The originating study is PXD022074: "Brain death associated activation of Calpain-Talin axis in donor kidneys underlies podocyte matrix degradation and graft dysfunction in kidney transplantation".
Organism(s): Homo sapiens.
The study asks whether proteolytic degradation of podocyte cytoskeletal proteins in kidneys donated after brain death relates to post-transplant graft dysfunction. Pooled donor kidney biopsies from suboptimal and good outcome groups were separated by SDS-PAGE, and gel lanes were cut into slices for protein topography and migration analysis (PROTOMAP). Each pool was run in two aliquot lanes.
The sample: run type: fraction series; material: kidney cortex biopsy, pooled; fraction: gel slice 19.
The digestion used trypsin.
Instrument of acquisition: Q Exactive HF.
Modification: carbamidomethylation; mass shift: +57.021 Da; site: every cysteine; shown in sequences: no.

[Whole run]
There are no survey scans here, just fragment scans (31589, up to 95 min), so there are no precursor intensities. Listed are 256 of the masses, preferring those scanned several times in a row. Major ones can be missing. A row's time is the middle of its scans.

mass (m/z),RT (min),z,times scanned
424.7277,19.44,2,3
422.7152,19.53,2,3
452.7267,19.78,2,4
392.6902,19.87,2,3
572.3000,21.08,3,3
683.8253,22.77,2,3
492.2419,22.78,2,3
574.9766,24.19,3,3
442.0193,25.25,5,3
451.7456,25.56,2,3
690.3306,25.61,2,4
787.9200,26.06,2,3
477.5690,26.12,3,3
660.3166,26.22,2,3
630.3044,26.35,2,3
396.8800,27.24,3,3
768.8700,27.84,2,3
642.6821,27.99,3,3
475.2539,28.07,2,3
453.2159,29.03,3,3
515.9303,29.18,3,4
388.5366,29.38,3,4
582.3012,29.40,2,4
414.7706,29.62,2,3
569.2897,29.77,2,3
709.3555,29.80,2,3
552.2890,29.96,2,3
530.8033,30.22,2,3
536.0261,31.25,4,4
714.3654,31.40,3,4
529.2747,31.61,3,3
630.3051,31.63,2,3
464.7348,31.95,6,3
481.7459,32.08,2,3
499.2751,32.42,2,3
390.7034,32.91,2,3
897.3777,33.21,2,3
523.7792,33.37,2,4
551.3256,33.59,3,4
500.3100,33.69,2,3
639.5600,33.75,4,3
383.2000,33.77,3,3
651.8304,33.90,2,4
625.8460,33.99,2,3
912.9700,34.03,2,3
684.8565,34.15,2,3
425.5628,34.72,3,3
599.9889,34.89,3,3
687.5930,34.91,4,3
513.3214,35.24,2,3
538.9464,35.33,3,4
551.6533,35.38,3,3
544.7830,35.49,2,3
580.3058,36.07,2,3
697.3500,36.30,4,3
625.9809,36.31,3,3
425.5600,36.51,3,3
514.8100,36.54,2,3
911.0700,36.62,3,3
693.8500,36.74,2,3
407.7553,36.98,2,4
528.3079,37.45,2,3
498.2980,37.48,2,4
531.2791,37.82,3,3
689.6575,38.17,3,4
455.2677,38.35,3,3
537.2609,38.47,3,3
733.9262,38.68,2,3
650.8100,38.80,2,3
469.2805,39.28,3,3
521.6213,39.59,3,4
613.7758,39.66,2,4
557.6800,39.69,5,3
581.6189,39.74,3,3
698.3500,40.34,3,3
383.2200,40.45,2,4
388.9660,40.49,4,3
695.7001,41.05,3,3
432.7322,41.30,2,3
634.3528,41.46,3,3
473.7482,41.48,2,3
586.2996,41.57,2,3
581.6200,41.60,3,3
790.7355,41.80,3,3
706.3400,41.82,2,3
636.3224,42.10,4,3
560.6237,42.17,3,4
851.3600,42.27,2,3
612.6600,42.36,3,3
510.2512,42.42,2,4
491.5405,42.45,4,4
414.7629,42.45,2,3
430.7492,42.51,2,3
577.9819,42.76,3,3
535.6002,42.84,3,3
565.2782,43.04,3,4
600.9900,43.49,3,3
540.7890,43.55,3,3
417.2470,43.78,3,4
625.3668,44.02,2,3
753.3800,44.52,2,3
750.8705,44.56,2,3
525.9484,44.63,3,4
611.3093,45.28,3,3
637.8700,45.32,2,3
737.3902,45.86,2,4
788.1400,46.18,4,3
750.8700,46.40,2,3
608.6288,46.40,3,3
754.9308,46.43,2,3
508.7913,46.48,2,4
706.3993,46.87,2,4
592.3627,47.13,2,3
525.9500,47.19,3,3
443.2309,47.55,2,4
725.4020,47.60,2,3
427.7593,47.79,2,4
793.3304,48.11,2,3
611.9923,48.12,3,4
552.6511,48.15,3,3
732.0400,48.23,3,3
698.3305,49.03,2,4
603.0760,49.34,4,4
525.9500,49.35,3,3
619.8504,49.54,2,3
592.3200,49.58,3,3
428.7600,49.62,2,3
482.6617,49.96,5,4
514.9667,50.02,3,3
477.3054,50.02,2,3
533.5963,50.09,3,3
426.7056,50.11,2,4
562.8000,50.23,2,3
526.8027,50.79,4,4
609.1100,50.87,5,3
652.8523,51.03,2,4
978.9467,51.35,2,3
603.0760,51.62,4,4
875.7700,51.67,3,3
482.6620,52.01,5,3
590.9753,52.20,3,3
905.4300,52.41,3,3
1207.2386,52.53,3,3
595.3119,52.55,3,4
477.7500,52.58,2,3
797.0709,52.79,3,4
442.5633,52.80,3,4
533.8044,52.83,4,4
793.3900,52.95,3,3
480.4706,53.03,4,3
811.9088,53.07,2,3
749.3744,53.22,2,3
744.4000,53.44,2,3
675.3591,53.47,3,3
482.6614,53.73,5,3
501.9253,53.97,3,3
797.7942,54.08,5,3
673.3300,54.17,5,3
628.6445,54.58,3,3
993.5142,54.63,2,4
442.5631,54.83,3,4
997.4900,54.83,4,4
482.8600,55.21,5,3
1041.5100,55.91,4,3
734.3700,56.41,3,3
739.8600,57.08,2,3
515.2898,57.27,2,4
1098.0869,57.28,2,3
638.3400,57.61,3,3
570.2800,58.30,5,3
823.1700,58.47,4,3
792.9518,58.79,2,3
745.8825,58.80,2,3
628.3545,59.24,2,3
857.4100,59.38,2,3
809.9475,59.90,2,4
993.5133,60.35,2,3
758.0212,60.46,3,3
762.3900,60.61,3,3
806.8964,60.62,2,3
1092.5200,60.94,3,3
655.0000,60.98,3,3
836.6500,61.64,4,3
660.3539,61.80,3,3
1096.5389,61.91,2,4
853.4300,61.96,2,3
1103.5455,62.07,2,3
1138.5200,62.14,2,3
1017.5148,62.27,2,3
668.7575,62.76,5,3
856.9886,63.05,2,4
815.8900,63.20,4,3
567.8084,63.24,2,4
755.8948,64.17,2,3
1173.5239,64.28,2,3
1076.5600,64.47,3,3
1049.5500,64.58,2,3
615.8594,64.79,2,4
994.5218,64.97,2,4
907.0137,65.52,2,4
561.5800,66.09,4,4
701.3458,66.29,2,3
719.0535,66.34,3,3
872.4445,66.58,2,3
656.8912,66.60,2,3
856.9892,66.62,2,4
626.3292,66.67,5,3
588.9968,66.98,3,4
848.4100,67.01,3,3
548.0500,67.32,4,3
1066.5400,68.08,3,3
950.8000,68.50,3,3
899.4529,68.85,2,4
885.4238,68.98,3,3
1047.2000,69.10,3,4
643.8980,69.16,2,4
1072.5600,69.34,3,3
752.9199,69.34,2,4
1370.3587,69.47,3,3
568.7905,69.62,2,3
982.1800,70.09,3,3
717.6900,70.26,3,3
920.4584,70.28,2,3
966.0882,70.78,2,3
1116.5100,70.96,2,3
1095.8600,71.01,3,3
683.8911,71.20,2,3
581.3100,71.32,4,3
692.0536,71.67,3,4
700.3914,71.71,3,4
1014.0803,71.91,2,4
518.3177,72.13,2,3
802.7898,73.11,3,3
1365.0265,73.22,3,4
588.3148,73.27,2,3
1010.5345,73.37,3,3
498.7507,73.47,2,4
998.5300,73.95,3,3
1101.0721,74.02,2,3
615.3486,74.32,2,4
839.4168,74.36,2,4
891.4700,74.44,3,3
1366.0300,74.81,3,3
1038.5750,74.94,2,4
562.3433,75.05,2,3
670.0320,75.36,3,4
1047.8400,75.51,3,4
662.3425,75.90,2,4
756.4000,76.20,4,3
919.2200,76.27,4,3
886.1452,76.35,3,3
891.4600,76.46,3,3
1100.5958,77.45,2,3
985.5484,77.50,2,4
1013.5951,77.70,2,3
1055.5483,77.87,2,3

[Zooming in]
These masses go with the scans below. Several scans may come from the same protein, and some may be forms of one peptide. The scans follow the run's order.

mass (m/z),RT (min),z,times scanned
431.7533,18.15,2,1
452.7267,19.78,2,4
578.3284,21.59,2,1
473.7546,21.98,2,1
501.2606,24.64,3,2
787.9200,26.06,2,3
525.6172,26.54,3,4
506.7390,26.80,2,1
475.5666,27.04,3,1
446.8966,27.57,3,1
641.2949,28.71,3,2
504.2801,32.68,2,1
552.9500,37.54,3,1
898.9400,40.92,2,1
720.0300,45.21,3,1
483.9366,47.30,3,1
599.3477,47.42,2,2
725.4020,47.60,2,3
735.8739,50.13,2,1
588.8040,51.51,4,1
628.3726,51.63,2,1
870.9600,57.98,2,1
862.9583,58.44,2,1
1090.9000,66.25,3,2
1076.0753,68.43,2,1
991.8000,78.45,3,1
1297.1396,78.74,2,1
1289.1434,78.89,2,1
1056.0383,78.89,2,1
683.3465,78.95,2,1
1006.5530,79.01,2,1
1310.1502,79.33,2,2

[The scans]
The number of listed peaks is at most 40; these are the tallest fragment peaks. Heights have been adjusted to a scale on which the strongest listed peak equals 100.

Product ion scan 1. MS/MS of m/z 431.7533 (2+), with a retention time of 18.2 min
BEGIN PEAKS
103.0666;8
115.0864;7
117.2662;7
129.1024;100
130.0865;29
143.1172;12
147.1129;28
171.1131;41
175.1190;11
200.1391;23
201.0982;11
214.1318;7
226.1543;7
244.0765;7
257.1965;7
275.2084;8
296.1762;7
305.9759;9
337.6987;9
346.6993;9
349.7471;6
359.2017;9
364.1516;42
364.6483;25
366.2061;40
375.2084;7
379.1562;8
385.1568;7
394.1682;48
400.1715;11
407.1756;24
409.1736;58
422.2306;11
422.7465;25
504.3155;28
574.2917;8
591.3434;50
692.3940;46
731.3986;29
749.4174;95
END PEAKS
Best match: LGTSGTAKK - 99%
Annotation:
129.10 → y1-H2O+
130.09 → y1-NH3+
143.12 → a2+
147.11 → y1+
171.11 → b2+
200.14 → int(AK)
257.20 → y2-H2O+
275.21 → y2+
296.18 → y6++
337.70 → y7-H2O++
346.70 → y7++
366.21 → y8-H2O++
375.21 → y8++
422.75 → parent-H2O++
504.32 → y5+
591.34 → y6+
692.39 → y7+
731.40 → y8-H2O+
749.42 → y8+

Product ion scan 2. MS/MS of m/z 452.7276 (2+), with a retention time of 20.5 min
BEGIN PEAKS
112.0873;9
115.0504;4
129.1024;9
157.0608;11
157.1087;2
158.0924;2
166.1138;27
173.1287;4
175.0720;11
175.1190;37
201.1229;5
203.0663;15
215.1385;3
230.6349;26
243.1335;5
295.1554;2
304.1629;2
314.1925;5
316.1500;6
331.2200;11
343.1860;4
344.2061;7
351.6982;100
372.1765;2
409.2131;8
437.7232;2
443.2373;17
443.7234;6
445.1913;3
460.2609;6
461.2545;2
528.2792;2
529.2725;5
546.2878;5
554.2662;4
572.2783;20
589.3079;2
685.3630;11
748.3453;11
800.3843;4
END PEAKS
Best match: SDLEERR - 99%
Annotation:
112.09 → Imm-R-NH3
157.11 → y1-H2O+
158.09 → y1-NH3+
175.07 → a2+
175.12 → y1+
203.07 → b2+
215.14 → int(LE-CO)
243.13 → int(LE)
295.16 → y4++
314.19 → y2-NH3+
316.15 → b3+
331.22 → y2+
343.19 → y5-NH3++
351.70 → y5++
372.18 → int(LEE)
409.21 → y6++
443.24 → y3-NH3+
443.72 → parent-H2O++
445.19 → b4+
460.26 → y3+
528.28 → int(LEER)
572.28 → y4-NH3+
589.31 → y4+
685.36 → y5-NH3+
800.38 → y6-NH3+

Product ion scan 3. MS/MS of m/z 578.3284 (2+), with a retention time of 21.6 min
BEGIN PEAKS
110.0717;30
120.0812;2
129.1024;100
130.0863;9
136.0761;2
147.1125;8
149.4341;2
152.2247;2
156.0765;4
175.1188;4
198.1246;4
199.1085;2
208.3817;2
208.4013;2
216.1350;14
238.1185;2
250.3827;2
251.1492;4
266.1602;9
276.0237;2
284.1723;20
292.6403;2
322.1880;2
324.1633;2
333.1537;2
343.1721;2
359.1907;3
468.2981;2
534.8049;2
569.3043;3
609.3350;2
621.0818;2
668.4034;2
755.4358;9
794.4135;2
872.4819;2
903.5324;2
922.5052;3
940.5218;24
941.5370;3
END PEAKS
Best match: SKGQSSLALHK - 99%
Annotation:
110.07 → Imm-H
129.10 → y1-H2O+
130.09 → y1-NH3+
147.11 → y1+
198.12 → b2-H2O+
199.11 → b2-NH3+
216.14 → b2+
251.15 → int(LH)
266.16 → y2-H2O+
284.17 → y2+
322.19 → int(ALH)
359.19 → int(SSLA)
468.30 → y4+
534.80 → y10++
668.40 → y6+
755.44 → y7+
872.48 → b9+
922.51 → y9-H2O+
940.52 → y9+

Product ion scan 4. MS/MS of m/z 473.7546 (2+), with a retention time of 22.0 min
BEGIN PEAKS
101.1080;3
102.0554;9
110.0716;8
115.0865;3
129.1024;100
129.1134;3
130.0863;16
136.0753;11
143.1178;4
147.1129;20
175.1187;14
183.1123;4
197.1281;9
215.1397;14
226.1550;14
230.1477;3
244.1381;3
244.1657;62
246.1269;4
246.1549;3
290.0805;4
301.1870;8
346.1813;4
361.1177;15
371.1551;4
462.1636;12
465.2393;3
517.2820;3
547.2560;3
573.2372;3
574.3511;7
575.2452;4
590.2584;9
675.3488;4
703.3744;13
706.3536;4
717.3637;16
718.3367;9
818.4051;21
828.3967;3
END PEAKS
Best match: KTAECIPK - 99%
Annotation:
101.11 → a1+
102.06 → Imm-E
129.10 → y1-H2O+
130.09 → y1-NH3+
147.11 → y1+
226.16 → y2-H2O+
230.15 → b2+
244.17 → y2+
301.19 → b3+
361.12 → int(AEC)
462.16 → int(TAEC)
465.24 → parent-NH3++
517.28 → y4+
573.24 → b5-NH3+
590.26 → b5+
717.36 → y6+
818.41 → y7+

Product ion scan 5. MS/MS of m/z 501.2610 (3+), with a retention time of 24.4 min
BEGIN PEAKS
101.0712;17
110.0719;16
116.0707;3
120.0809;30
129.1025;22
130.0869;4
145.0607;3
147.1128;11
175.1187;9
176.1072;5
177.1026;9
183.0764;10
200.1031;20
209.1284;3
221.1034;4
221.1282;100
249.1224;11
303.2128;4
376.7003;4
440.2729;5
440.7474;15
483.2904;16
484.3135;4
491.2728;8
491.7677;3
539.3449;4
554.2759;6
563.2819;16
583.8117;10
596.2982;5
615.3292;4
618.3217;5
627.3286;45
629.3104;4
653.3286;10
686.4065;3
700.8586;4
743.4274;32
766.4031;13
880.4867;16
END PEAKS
Best match: TFSGQTHGFVHRK - 99%
Annotation:
101.07 → Imm-Q
110.07 → Imm-H
120.08 → Imm-F
129.10 → y1-H2O+
130.09 → y1-NH3+
145.06 → int(SG)
147.11 → y1+
221.13 → a2+
249.12 → b2+
303.21 → y2+
440.27 → y3+
440.75 → y7++
491.27 → y8++
539.34 → y4+
583.81 → y10++
618.32 → y11-H2O++
627.33 → y11++
686.41 → y5+
700.86 → y12++
743.43 → y6+
880.49 → y7+

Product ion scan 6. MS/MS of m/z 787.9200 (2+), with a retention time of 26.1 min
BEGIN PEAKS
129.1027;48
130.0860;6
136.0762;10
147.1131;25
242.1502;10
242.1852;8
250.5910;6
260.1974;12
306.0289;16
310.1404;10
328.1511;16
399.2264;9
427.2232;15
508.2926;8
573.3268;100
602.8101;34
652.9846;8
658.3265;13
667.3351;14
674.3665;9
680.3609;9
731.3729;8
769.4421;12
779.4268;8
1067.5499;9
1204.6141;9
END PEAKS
Best match: LKEHCKVEYQIK - 99%
Annotation:
129.10 → y1-H2O+
130.09 → y1-NH3+
136.08 → Imm-Y
147.11 → y1+
242.15 → int(QI)
242.19 → b2+
260.20 → y2+
508.29 → b4+
602.81 → y9++
658.33 → b10++
667.34 → y10++
680.36 → y5+
731.37 → y11++
779.43 → y6+
1067.55 → y8+
1204.61 → y9+

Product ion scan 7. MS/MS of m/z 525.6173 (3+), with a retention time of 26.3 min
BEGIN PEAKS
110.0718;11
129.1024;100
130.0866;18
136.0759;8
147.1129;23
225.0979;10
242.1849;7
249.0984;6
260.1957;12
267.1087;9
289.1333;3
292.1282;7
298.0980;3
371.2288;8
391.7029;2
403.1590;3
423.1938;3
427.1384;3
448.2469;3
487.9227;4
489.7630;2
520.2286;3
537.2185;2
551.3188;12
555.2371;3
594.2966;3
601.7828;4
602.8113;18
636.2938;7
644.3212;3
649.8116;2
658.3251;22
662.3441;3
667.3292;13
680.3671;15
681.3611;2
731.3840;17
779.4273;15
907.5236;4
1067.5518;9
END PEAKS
Same neutral mass as scan 6, at another charge and at about the same time. Shared peaks include that scan's y1+, y2+, y5+, y6+, y8+, y9++, y10++ and y11++.
Best match: LKEHCKVEYQIK - 99%
Annotation:
110.07 → Imm-H
129.10 → y1-H2O+
130.09 → y1-NH3+
136.08 → Imm-Y
147.11 → y1+
242.18 → b2+
249.10 → int(EH-H2O)
260.20 → y2+
267.11 → int(EH)
289.13 → int(CK)
292.13 → int(YQ)
298.10 → int(HC)
371.23 → b3+
427.14 → int(EHC)
448.25 → b7++
487.92 → y11+++
551.32 → y4+
555.24 → int(KEHC)
594.30 → b9++
602.81 → y9++
649.81 → b10-NH3++
658.33 → b10++
662.34 → y5-H2O+
667.33 → y10++
680.37 → y5+
731.38 → y11++
779.43 → y6+
907.52 → y7+
1067.55 → y8+

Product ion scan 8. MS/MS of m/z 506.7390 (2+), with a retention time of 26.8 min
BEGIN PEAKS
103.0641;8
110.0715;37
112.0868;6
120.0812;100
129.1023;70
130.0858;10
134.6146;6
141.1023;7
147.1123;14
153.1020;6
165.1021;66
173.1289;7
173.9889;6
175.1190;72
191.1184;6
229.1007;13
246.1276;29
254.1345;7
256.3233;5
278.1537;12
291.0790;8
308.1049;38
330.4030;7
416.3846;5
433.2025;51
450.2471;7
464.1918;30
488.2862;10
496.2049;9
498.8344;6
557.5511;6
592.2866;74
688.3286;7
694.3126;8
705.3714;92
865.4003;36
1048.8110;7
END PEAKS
Best match: FCLKCER - 99%
Annotation:
112.09 → Imm-R-NH3
120.08 → Imm-F
175.12 → y1+
308.10 → b2+
433.20 → y6++
464.19 → y3+
592.29 → y4+
705.37 → y5+
865.40 → y6+

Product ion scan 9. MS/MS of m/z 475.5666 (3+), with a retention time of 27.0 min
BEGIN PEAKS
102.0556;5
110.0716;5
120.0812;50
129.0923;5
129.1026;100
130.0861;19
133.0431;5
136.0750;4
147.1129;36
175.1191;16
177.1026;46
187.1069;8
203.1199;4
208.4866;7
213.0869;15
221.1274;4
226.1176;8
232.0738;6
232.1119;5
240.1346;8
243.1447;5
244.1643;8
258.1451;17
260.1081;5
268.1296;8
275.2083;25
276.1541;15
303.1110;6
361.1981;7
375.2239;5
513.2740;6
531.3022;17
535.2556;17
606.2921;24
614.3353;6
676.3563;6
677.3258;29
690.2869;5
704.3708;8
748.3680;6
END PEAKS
Best match: GFNKETAAACVEK - 99%
Annotation:
102.06 → Imm-E
120.08 → Imm-F
129.10 → y1-H2O+
130.09 → y1-NH3+
133.04 → Imm-C(cam)
147.11 → y1+
177.10 → a2+
232.07 → int(AC)
232.11 → int(CV-CO)
243.14 → int(NK)
258.15 → y2-H2O+
260.11 → int(CV)
268.13 → y4++
276.15 → y2+
303.11 → int(AAC)
375.22 → y3+
535.26 → y4+
606.29 → y5+
677.33 → b6+
748.37 → b7+

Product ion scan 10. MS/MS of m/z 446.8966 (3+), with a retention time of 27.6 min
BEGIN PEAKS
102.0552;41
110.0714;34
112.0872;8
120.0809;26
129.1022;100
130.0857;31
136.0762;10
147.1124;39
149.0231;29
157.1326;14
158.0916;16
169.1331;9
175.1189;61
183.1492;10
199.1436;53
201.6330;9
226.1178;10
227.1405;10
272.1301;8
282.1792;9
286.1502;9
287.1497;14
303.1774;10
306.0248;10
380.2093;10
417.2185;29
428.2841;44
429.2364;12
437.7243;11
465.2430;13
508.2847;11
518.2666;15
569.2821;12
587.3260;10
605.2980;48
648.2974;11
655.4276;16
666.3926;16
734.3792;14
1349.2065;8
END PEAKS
Best match: FRLTSESTNQR - 99%
Annotation:
102.06 → Imm-E
112.09 → Imm-R-NH3
120.08 → Imm-F
158.09 → y1-NH3+
175.12 → y1+
286.15 → y2-NH3+
287.15 → b2-NH3+
303.18 → y2+
417.22 → y3+
518.27 → y4+
587.33 → b5-H2O+
605.30 → y5+
734.38 → b6+

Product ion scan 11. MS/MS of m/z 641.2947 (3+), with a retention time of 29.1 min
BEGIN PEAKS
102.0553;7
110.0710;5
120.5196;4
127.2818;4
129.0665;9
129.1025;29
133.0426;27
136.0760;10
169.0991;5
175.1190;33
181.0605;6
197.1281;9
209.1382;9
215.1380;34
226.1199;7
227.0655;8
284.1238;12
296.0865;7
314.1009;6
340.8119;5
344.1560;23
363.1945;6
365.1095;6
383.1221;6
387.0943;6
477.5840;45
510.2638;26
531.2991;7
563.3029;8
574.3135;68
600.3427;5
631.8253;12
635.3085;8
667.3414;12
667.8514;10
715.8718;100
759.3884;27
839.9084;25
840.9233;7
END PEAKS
Best match: EDCSPADKPYIDEARR - 99%
Annotation:
102.06 → a1+
133.04 → Imm-C(cam)
136.08 → Imm-Y
175.12 → y1+
227.07 → b2-H2O+
284.12 → int(PAD)
387.09 → b3-H2O+
510.26 → y8++
531.30 → y4+
574.31 → y9++
631.83 → y10++
667.34 → y11++
715.87 → y12++
759.39 → y13++

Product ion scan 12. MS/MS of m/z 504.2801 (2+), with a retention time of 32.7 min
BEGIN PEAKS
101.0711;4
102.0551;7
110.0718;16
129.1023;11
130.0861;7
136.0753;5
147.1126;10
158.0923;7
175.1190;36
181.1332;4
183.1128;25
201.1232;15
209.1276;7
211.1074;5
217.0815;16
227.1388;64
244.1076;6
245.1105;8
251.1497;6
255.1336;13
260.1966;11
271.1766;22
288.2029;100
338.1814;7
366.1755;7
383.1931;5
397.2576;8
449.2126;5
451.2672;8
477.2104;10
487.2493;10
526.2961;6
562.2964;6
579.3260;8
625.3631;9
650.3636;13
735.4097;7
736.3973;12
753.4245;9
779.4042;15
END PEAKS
Best match: (+26)-EVQVEHIK - 85%
Annotation:
101.07 → Imm-Q
102.06 → Imm-E
110.07 → Imm-H
129.10 → y1-H2O+
130.09 → y1-NH3+
147.11 → y1+
227.14 → a2+
255.13 → b2+
260.20 → y2+
366.18 → b6-NH3++
383.19 → b3+
397.26 → y3+
526.30 → y4+
625.36 → y5+
735.41 → y6-H2O+
736.40 → y6-NH3+
753.42 → y6+

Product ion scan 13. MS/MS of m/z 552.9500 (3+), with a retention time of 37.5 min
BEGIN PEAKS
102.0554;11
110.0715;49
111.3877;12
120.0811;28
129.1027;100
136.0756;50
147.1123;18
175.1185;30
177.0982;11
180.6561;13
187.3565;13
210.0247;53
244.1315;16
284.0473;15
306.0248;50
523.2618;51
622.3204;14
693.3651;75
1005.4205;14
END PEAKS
Best match: none found

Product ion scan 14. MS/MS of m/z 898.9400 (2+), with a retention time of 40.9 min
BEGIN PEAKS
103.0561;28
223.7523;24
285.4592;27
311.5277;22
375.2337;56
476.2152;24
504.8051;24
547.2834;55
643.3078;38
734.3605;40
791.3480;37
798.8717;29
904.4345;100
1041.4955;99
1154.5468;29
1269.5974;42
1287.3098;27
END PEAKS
Best match: LSGAQADLHIEDGDSIR - 99%
Annotation:
375.23 → y3+
547.28 → y5+
643.31 → b7+
791.35 → y7+
798.87 → y15++
904.43 → y8+
1041.50 → y9+
1269.60 → y11+

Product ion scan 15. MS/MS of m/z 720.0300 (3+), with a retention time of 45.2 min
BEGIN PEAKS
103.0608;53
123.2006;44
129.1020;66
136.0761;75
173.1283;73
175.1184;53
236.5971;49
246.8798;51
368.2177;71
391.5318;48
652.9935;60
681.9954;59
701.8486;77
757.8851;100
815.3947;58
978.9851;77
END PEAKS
Best match: LSGAQADLHIEDGDSIRFGR picked at isotope +1 - 90%
Annotation:
173.13 → a2+
175.12 → y1+
368.22 → y6++
682.00 → y19+++
757.89 → y13++
815.39 → y14++
978.99 → y18++

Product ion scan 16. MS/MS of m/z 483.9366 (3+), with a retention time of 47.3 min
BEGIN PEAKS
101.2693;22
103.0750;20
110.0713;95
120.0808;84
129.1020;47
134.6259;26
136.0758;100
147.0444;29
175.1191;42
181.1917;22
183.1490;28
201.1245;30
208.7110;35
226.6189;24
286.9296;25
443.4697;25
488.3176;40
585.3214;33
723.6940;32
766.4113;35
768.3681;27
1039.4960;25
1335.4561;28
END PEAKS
Best match: KVEEVVYDLSIR - 90%
Annotation:
136.08 → Imm-Y
175.12 → y1+
488.32 → y4+
585.32 → b5+
766.41 → y6+

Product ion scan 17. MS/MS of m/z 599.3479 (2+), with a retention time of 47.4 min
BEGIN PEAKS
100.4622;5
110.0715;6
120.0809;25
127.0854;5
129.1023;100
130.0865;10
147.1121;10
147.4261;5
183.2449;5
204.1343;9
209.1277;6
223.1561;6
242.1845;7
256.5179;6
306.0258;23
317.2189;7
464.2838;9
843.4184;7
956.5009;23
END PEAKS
Best match: LKLYSEFLGK - 99%
Annotation:
120.08 → Imm-F
129.10 → y1-H2O+
130.09 → y1-NH3+
147.11 → y1+
204.13 → y2+
242.18 → b2+
317.22 → y3+
464.28 → y4+
843.42 → y7+
956.50 → y8+

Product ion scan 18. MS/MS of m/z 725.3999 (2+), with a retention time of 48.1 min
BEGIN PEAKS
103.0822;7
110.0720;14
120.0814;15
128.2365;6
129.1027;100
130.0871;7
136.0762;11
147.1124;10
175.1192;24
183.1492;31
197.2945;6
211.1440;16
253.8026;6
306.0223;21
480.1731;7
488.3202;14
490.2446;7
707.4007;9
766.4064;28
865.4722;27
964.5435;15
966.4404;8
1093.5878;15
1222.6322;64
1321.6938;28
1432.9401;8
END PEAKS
The same neutral mass as scan 16, in a different charge state. Shared peaks include that scan's y1+, y4+ and y6+.
Best match: KVEEVVYDLSIR - 99%
Annotation:
136.08 → Imm-Y
175.12 → y1+
211.14 → b2-NH3+
488.32 → y4+
766.41 → y6+
865.47 → y7+
964.54 → y8+
1093.59 → y9+
1222.63 → y10+
1321.69 → y11+

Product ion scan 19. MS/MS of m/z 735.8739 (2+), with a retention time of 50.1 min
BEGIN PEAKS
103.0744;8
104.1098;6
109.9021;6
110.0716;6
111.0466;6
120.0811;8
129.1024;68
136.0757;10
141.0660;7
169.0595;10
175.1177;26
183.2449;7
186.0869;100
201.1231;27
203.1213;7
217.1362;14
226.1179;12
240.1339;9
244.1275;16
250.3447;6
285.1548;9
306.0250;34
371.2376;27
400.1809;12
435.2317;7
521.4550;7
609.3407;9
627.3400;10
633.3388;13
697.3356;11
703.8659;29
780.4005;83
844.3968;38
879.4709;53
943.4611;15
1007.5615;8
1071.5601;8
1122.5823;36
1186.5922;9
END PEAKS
Best match: ANVDKVFFDLM(ox)R - 99%
Annotation:
120.08 → Imm-F
169.06 → b2-NH3+
175.12 → y1+
186.09 → b2+
285.15 → b3+
371.24 → y3-CH4SO+
400.18 → b4+
435.23 → y3+
609.34 → b6-H2O+
627.34 → b6+
697.34 → y5+
780.40 → y6-CH4SO+
844.40 → y6+
879.47 → y7-CH4SO+
943.46 → y7+
1007.56 → y8-CH4SO+
1071.56 → y8+
1122.58 → y9-CH4SO+
1186.59 → y9+

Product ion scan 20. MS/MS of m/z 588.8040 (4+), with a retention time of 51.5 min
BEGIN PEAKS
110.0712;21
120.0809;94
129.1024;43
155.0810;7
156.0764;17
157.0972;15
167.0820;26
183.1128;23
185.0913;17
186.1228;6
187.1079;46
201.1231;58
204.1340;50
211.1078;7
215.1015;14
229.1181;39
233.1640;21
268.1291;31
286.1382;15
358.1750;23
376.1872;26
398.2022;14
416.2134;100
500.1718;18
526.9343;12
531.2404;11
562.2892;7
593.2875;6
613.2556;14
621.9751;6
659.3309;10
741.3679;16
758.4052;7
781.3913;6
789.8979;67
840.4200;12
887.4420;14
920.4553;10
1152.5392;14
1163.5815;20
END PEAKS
Best match: EVFLPSTPGLGMHVEVKDPDGK - 99%
Annotation:
110.07 → Imm-H
120.08 → Imm-F
129.10 → y1-H2O+
155.08 → int(PG)
157.10 → int(PS-CO)
167.08 → int(PS-H2O)
185.09 → int(PS)
186.12 → y2-H2O+
187.11 → y2-NH3+
201.12 → a2+
204.13 → y2+
211.11 → b2-H2O+
229.12 → b2+
268.13 → int(PST-H2O)
286.14 → int(PST)
358.18 → b3-H2O+
376.19 → b3+
398.20 → y4-H2O+
416.21 → y4+
526.93 → y15+++
531.24 → y5+
562.29 → y10++
593.29 → int(PGLGMH)
621.98 → y18+++
659.33 → y6+
741.37 → y14++
758.41 → y7+
781.39 → y15-NH3++
789.90 → y15++
840.42 → y16++
887.44 → y8+

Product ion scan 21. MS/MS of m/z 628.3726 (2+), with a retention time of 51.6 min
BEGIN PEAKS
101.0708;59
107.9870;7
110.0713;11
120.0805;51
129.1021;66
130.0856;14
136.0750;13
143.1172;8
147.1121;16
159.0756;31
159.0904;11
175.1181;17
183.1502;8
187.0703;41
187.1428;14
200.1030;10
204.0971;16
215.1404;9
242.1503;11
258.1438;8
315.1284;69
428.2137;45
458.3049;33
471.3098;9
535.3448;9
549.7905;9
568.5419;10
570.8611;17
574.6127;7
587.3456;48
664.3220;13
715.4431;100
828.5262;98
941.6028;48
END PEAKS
Best match: DAQLIKELGLR - 99%
Annotation:
101.07 → Imm-Q
159.08 → a2+
175.12 → y1+
187.07 → b2+
200.10 → int(AQ)
242.15 → int(QL)
258.14 → int(KE)
315.13 → b3+
428.21 → b4+
458.30 → y4+
471.31 → y8++
535.34 → y9++
570.86 → y10++
587.35 → y5+
715.44 → y6+
828.53 → y7+
941.60 → y8+

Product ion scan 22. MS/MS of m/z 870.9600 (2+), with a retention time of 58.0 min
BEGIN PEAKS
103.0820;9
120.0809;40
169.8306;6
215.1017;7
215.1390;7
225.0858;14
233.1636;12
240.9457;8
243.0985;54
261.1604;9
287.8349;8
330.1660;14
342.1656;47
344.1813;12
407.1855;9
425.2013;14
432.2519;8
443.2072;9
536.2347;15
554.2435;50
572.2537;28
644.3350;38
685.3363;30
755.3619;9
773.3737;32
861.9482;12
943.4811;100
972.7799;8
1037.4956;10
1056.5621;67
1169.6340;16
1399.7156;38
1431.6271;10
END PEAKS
Best match: (ac)-EAVTEILGIEPDREK - 90%
Annotation:
215.10 → a2+
225.09 → b2-H2O+
243.10 → b2+
330.17 → int(VTE)
342.17 → b3+
344.18 → int(TEI)
425.20 → b4-H2O+
432.25 → y3+
443.21 → b4+
554.24 → b5-H2O+
572.25 → b5+
644.34 → y5+
685.34 → b6+
755.36 → y6-H2O+
773.37 → y6+
861.95 → parent-H2O++
943.48 → y8+
1056.56 → y9+
1169.63 → y10+
1399.72 → y12+

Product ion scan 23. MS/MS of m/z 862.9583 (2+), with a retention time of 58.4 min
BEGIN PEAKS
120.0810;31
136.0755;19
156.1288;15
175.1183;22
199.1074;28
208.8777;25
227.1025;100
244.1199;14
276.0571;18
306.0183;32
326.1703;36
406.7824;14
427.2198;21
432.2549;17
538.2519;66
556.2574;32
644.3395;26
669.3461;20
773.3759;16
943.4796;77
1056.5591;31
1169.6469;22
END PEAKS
Against scan 22, the neutral mass is about 16.00 Da lighter. Recurring here: that scan's y3+, y5+, y6+, y8+, y9+ and y10+. Moved by the same mass: that scan's b2+ to 227.10, b3+ to 326.17, b5+ to 556.26, b6+ to 669.35.
Best match: (+26)-EAVTEILGIEPDREK - 90%
Annotation:
199.11 → a2+
227.10 → b2+
326.17 → b3+
427.22 → b4+
432.25 → y3+
538.25 → b5-H2O+
556.26 → b5+
644.34 → y5+
669.35 → b6+
773.38 → y6+
943.48 → y8+
1056.56 → y9+
1169.65 → y10+

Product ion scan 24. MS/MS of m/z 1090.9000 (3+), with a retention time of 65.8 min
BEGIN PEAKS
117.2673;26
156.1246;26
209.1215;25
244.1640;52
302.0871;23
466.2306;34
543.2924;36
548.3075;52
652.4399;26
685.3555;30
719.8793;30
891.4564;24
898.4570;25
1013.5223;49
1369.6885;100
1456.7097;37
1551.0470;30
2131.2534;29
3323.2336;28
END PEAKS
Best match: no confident match

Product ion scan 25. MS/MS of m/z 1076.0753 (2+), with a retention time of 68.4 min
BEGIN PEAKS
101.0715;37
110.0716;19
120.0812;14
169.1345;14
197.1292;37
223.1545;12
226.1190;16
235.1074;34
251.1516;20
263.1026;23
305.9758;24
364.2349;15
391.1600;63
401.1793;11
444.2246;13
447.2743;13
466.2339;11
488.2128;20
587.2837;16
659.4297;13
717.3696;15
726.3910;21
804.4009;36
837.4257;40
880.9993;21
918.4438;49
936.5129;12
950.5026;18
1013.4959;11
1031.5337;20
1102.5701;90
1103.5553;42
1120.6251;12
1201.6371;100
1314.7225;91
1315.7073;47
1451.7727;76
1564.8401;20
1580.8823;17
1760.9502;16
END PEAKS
Best match: DFQPVLHLVALNSPLSGGMR - 99%
Annotation:
101.07 → Imm-Q
110.07 → Imm-H
120.08 → Imm-F
169.13 → int(PV-CO)
197.13 → int(PV)
223.15 → int(LH-CO)
226.12 → int(QP)
235.11 → a2+
251.15 → int(LH)
263.10 → b2+
364.23 → int(LHL)
391.16 → b3+
488.21 → b4+
587.28 → b5+
717.37 → y7+
726.39 → y14++
804.40 → y8+
837.43 → b7+
881.00 → y17++
918.44 → y9+
936.51 → y18-NH3++
950.50 → b8+
1031.53 → y10+
1102.57 → y11+
1120.63 → b10+
1201.64 → y12+
1314.72 → y13+
1451.77 → y14+
1564.84 → y15+
1760.95 → y17+

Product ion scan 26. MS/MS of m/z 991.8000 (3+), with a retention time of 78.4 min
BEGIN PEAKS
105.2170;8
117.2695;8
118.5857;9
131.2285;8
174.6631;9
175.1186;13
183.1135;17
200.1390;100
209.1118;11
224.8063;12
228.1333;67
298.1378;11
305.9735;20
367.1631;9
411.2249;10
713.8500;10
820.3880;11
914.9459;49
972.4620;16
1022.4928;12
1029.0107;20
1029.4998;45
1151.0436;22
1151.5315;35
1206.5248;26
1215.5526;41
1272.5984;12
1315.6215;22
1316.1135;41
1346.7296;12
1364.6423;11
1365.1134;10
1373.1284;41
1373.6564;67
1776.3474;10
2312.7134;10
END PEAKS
Best match: NLDSLEEDLDFLRDQFTTTEVNMAR picked at isotope +1 - 40%
Annotation:
175.12 → y1+
200.14 → a2+
228.13 → b2+
820.39 → y7+
914.95 → y15++
972.46 → y16++
1022.49 → y9+
1029.01 → y17++
1151.04 → y19++
1151.53 → y10-H2O+
1215.55 → y20++
1315.62 → y22++
1316.11 → y22++ 13C
1364.64 → y23-NH3++
1373.13 → y23++

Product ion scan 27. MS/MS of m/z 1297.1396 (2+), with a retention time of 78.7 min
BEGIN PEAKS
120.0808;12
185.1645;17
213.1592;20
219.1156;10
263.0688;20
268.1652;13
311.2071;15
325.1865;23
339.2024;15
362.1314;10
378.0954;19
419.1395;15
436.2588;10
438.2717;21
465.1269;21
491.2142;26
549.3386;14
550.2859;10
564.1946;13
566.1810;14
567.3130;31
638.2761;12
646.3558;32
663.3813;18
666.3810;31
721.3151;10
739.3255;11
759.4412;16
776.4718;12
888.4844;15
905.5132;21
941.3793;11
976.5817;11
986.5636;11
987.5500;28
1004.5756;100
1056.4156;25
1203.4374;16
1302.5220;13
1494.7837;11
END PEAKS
Best match: LGPAPLNLEVPTYEFTSDDM(ox)VIVG - 90%
Annotation:
120.08 → Imm-F
185.16 → int(VI-CO)
213.16 → int(VI)
263.07 → int(DM(ox))
268.17 → b3+
311.21 → a4+
325.19 → int(PLN)
339.20 → b4+
378.10 → int(DDM(ox))
419.14 → int(TSDD)
436.26 → b5+
438.27 → int(PLNL)
465.13 → int(SDDM(ox))
491.21 → int(PTYE)
549.34 → b6+
567.31 → int(PLNLE)
646.36 → b7-NH3+
663.38 → b7+
666.38 → int(PLNLEV)
739.33 → int(PTYEFT)
759.44 → b8-NH3+
776.47 → b8+
888.48 → b9-NH3+
905.51 → b9+
976.58 → a10+
986.56 → b10-H2O+
987.55 → b10-NH3+
1004.58 → b10+
1494.78 → b14+

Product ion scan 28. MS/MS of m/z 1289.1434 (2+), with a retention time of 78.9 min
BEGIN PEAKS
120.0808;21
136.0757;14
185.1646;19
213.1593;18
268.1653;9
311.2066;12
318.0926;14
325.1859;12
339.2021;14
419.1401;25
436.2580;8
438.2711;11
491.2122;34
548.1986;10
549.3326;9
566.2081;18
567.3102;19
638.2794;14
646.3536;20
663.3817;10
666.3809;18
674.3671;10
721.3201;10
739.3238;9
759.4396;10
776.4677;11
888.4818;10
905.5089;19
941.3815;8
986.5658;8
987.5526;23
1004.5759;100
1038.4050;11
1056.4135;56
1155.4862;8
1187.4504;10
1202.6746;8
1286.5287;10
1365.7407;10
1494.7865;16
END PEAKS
Compared with scan 27, the neutral mass is about 15.99 Da lighter. The peaks in common include scan 27's b3+, b4+, b5+, b7+, b8+, b9+, b10+ and b14+.
Best match: LGPAPLNLEVPTYEFTSDDMVIVG - 90%
Annotation:
120.08 → Imm-F
136.08 → Imm-Y
185.16 → int(VI-CO)
213.16 → int(VI)
268.17 → b3+
311.21 → a4+
318.09 → int(SDD)
325.19 → int(PLN)
339.20 → b4+
419.14 → int(TSDD)
436.26 → b5+
438.27 → int(PLNL)
491.21 → int(PTYE)
567.31 → int(PLNLE)
638.28 → int(PTYEF)
646.35 → b7-NH3+
663.38 → b7+
666.38 → int(PLNLEV)
739.32 → int(PTYEFT)
759.44 → b8-NH3+
776.47 → b8+
888.48 → b9-NH3+
905.51 → b9+
986.57 → b10-H2O+
987.55 → b10-NH3+
1004.58 → b10+
1202.67 → b12+
1365.74 → b13+
1494.79 → b14+

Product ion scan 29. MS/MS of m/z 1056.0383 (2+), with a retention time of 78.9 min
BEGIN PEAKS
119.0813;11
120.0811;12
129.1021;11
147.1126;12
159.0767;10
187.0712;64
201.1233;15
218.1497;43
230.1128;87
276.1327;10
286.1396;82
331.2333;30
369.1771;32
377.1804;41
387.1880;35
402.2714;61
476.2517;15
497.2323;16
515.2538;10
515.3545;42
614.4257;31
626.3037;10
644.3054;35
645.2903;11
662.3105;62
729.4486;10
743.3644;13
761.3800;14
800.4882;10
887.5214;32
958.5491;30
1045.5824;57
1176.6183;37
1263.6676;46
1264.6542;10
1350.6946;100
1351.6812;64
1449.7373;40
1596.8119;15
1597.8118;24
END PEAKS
Best match: N(deam)AVTQFVSSMSASADVLALAK - 99%
Annotation:
120.08 → Imm-F
129.10 → y1-H2O+
147.11 → y1+
159.08 → a2+
187.07 → b2+
201.12 → y2-NH3+
218.15 → y2+
230.11 → int(TQ)
276.13 → int(QF)
286.14 → b3+
331.23 → y3+
369.18 → b4-H2O+
377.18 → int(TQF)
387.19 → b4+
402.27 → y4+
476.25 → int(VTQF)
497.23 → b5-H2O+
515.25 → b5+
515.35 → y5+
614.43 → y6+
644.31 → b6-H2O+
645.29 → b6-NH3+
662.31 → b6+
729.45 → y7+
743.36 → b7-H2O+
761.38 → b7+
800.49 → y8+
887.52 → y9+
958.55 → y10+
1045.58 → y11+
1176.62 → y12+
1263.67 → y13+
1350.69 → y14+
1449.74 → y15+
1596.81 → y16+
1597.81 → y16+ 13C

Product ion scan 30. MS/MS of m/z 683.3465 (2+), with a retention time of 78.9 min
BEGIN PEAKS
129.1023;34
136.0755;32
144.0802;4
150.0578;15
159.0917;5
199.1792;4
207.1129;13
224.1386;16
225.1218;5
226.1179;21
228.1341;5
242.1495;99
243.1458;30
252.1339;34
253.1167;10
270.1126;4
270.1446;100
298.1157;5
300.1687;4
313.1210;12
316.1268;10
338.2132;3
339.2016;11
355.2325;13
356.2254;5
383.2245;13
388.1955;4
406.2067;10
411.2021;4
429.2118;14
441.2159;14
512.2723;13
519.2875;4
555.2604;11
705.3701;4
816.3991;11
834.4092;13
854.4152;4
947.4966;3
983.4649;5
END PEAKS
Best match: (ac)-NLIEWLNKYM - 85%
Annotation:
136.08 → Imm-Y
150.06 → y1+
159.09 → Imm-W
228.13 → int(LN)
242.15 → a2+
243.15 → int(NK)
252.13 → b2-H2O+
253.12 → b2-NH3+
270.14 → b2+
298.12 → int(EW-H2O)
300.17 → int(WL)
313.12 → y2+
316.13 → int(EW)
355.23 → a3+
383.22 → b3+
406.21 → int(NKY)
411.20 → int(IEW-H2O)
429.21 → int(IEW)
441.22 → y3+
512.27 → b4+
555.26 → y4+
854.42 → y6+
983.46 → y7+

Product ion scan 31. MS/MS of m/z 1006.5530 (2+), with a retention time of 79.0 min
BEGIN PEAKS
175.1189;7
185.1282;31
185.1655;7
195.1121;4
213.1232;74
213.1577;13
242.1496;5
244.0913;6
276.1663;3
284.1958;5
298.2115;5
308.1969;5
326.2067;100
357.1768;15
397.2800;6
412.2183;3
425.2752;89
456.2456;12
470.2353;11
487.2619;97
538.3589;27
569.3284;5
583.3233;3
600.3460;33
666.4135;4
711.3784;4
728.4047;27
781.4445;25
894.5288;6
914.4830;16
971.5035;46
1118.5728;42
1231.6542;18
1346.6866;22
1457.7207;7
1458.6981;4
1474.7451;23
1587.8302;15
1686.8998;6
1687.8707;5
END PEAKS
Best match: (ac)-AVIVIQDIFGWQLPNTR - 90%
Annotation:
175.12 → y1+
185.13 → a2+
185.17 → int(VI-CO)
195.11 → b2-H2O+
213.12 → b2+
213.16 → int(VI)
242.15 → int(IQ)
244.09 → int(QD)
276.17 → y2+
298.21 → a3+
308.20 → b3-H2O+
326.21 → b3+
357.18 → int(IQD)
397.28 → a4+
425.28 → b4+
456.25 → int(VIQD)
470.24 → y4-NH3+
487.26 → y4+
538.36 → b5+
583.32 → y5-NH3+
600.35 → y5+
666.41 → b6+
711.38 → y6-NH3+
728.40 → y6+
781.44 → b7+
894.53 → b8+
914.48 → y7+
971.50 → y8+
1118.57 → y9+
1231.65 → y10+
1346.69 → y11+
1457.72 → y12-NH3+
1474.75 → y12+
1587.83 → y13+
1686.90 → y14+

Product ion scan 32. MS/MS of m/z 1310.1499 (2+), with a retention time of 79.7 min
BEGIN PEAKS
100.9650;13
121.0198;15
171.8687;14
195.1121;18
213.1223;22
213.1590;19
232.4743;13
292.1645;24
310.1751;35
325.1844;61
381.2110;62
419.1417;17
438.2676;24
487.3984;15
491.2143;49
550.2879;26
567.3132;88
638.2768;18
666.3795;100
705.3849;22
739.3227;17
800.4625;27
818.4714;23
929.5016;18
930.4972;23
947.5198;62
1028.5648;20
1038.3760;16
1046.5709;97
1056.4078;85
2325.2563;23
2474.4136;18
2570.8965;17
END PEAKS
Best match: (ac)-LGPAPLNLEVPTYEFTSDDMVIVG - 40%
Annotation:
195.11 → b2-H2O+
213.12 → b2+
213.16 → int(VI)
292.16 → b3-H2O+
310.18 → b3+
325.18 → int(PLN)
381.21 → b4+
419.14 → int(TSDD)
438.27 → int(PLNL)
491.21 → int(PTYE)
567.31 → int(PLNLE)
638.28 → int(PTYEF)
666.38 → int(PLNLEV)
705.38 → b7+
739.32 → int(PTYEFT)
800.46 → b8-H2O+
818.47 → b8+
929.50 → b9-H2O+
930.50 → b9-NH3+
947.52 → b9+
1028.56 → b10-H2O+
1046.57 → b10+

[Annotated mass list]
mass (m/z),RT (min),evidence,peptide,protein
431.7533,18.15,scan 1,LGTSGTAKK,PPP1R1A
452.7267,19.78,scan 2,SDLEERR,RALB
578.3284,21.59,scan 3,SKGQSSLALHK,RALB
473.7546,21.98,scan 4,KTAECIPK,PPP1R1A
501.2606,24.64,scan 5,TFSGQTHGFVHRK,CMBL
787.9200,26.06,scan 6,LKEHCKVEYQIK,CMBL
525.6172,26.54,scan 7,LKEHCKVEYQIK,CMBL
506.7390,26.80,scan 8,FCLKCER,CRIP2 (or a close relative)
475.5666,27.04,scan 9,GFNKETAAACVEK,TSN
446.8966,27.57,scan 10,FRLTSESTNQR,TMED4
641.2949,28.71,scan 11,EDCSPADKPYIDEARR,CMBL
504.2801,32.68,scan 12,(+26)-EVQVEHIK,CMBL
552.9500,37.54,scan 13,unlabelled,-
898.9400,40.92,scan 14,LSGAQADLHIEDGDSIR,ETHE1
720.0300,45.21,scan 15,LSGAQADLHIEDGDSIRFGR picked at isotope +1,ETHE1
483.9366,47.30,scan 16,KVEEVVYDLSIR,TSN
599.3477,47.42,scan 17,LKLYSEFLGK,GSTM1 (or a close relative)
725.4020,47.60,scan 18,KVEEVVYDLSIR,TSN
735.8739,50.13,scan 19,ANVDKVFFDLM(ox)R,RALB (or a close relative)
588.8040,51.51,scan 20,EVFLPSTPGLGMHVEVKDPDGK,TMED4
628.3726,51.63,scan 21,DAQLIKELGLR,ETHE1
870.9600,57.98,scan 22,(ac)-EAVTEILGIEPDREK,TSN
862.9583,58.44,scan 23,(+26)-EAVTEILGIEPDREK,TSN
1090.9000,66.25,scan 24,unlabelled,-
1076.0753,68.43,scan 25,DFQPVLHLVALNSPLSGGMR,COL18A1
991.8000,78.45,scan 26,NLDSLEEDLDFLRDQFTTTEVNMAR picked at isotope +1 (only a guess),"VBP1, if the peptide is right"
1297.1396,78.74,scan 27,LGPAPLNLEVPTYEFTSDDM(ox)VIVG,UQCRFS1
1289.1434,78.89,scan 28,LGPAPLNLEVPTYEFTSDDMVIVG,UQCRFS1
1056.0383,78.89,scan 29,N(deam)AVTQFVSSMSASADVLALAK,UQCRFS1 (or a close relative)
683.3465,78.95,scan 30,(ac)-NLIEWLNKYM,CMBL
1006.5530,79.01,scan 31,(ac)-AVIVIQDIFGWQLPNTR,CMBL
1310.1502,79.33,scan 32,(ac)-LGPAPLNLEVPTYEFTSDDMVIVG (only a guess),"UQCRFS1, if the peptide is right"

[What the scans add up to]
- Scans 1 and 4: 2 peptides of Protein phosphatase 1 regulatory subunit 1A (PPP1R1A, Q13522). These scans cover residues 127-142 of its 171 residues.
- Scans 2, 3 and 19: 3 peptides of Ras-related protein Ral-B (RALB, P11234). These scans cover residues 6-16, 130-136 and 163-174 of its 206 residues. 1 of the peptides could also come from a close relative.
- Scans 5, 6, 7, 11, 12, 30 and 31: 6 peptides of Carboxymethylenebutenolidase homolog (CMBL, Q96DG6). These scans cover residues 24-31, 44-60, 194-218 and 220-245 of its 245 residues.
- Scans 9, 16, 18, 22 and 23: 3 peptides of Translin (TSN, Q15631). These scans cover residues 117-131 and 204-228 of its 228 residues.
- Scans 10 and 20: 2 peptides of Transmembrane emp24 domain-containing protein 4 (TMED4, Q7Z7H5). These scans cover residues 66-87 and 184-194 of its 227 residues.
- Scans 14, 15 and 21: 3 peptides of Persulfide dioxygenase ETHE1, mitochondrial (ETHE1, O95571). These scans cover residues 61-71 and 105-124 of its 254 residues.
- Scans 27, 28 and 29: 2 peptides of Cytochrome b-c1 complex subunit Rieske, mitochondrial (UQCRFS1, P47985). These scans cover residues 131-151 and 251-274 of its 274 residues. 1 of the peptides could also come from a close relative. Scan 32 may belong here too.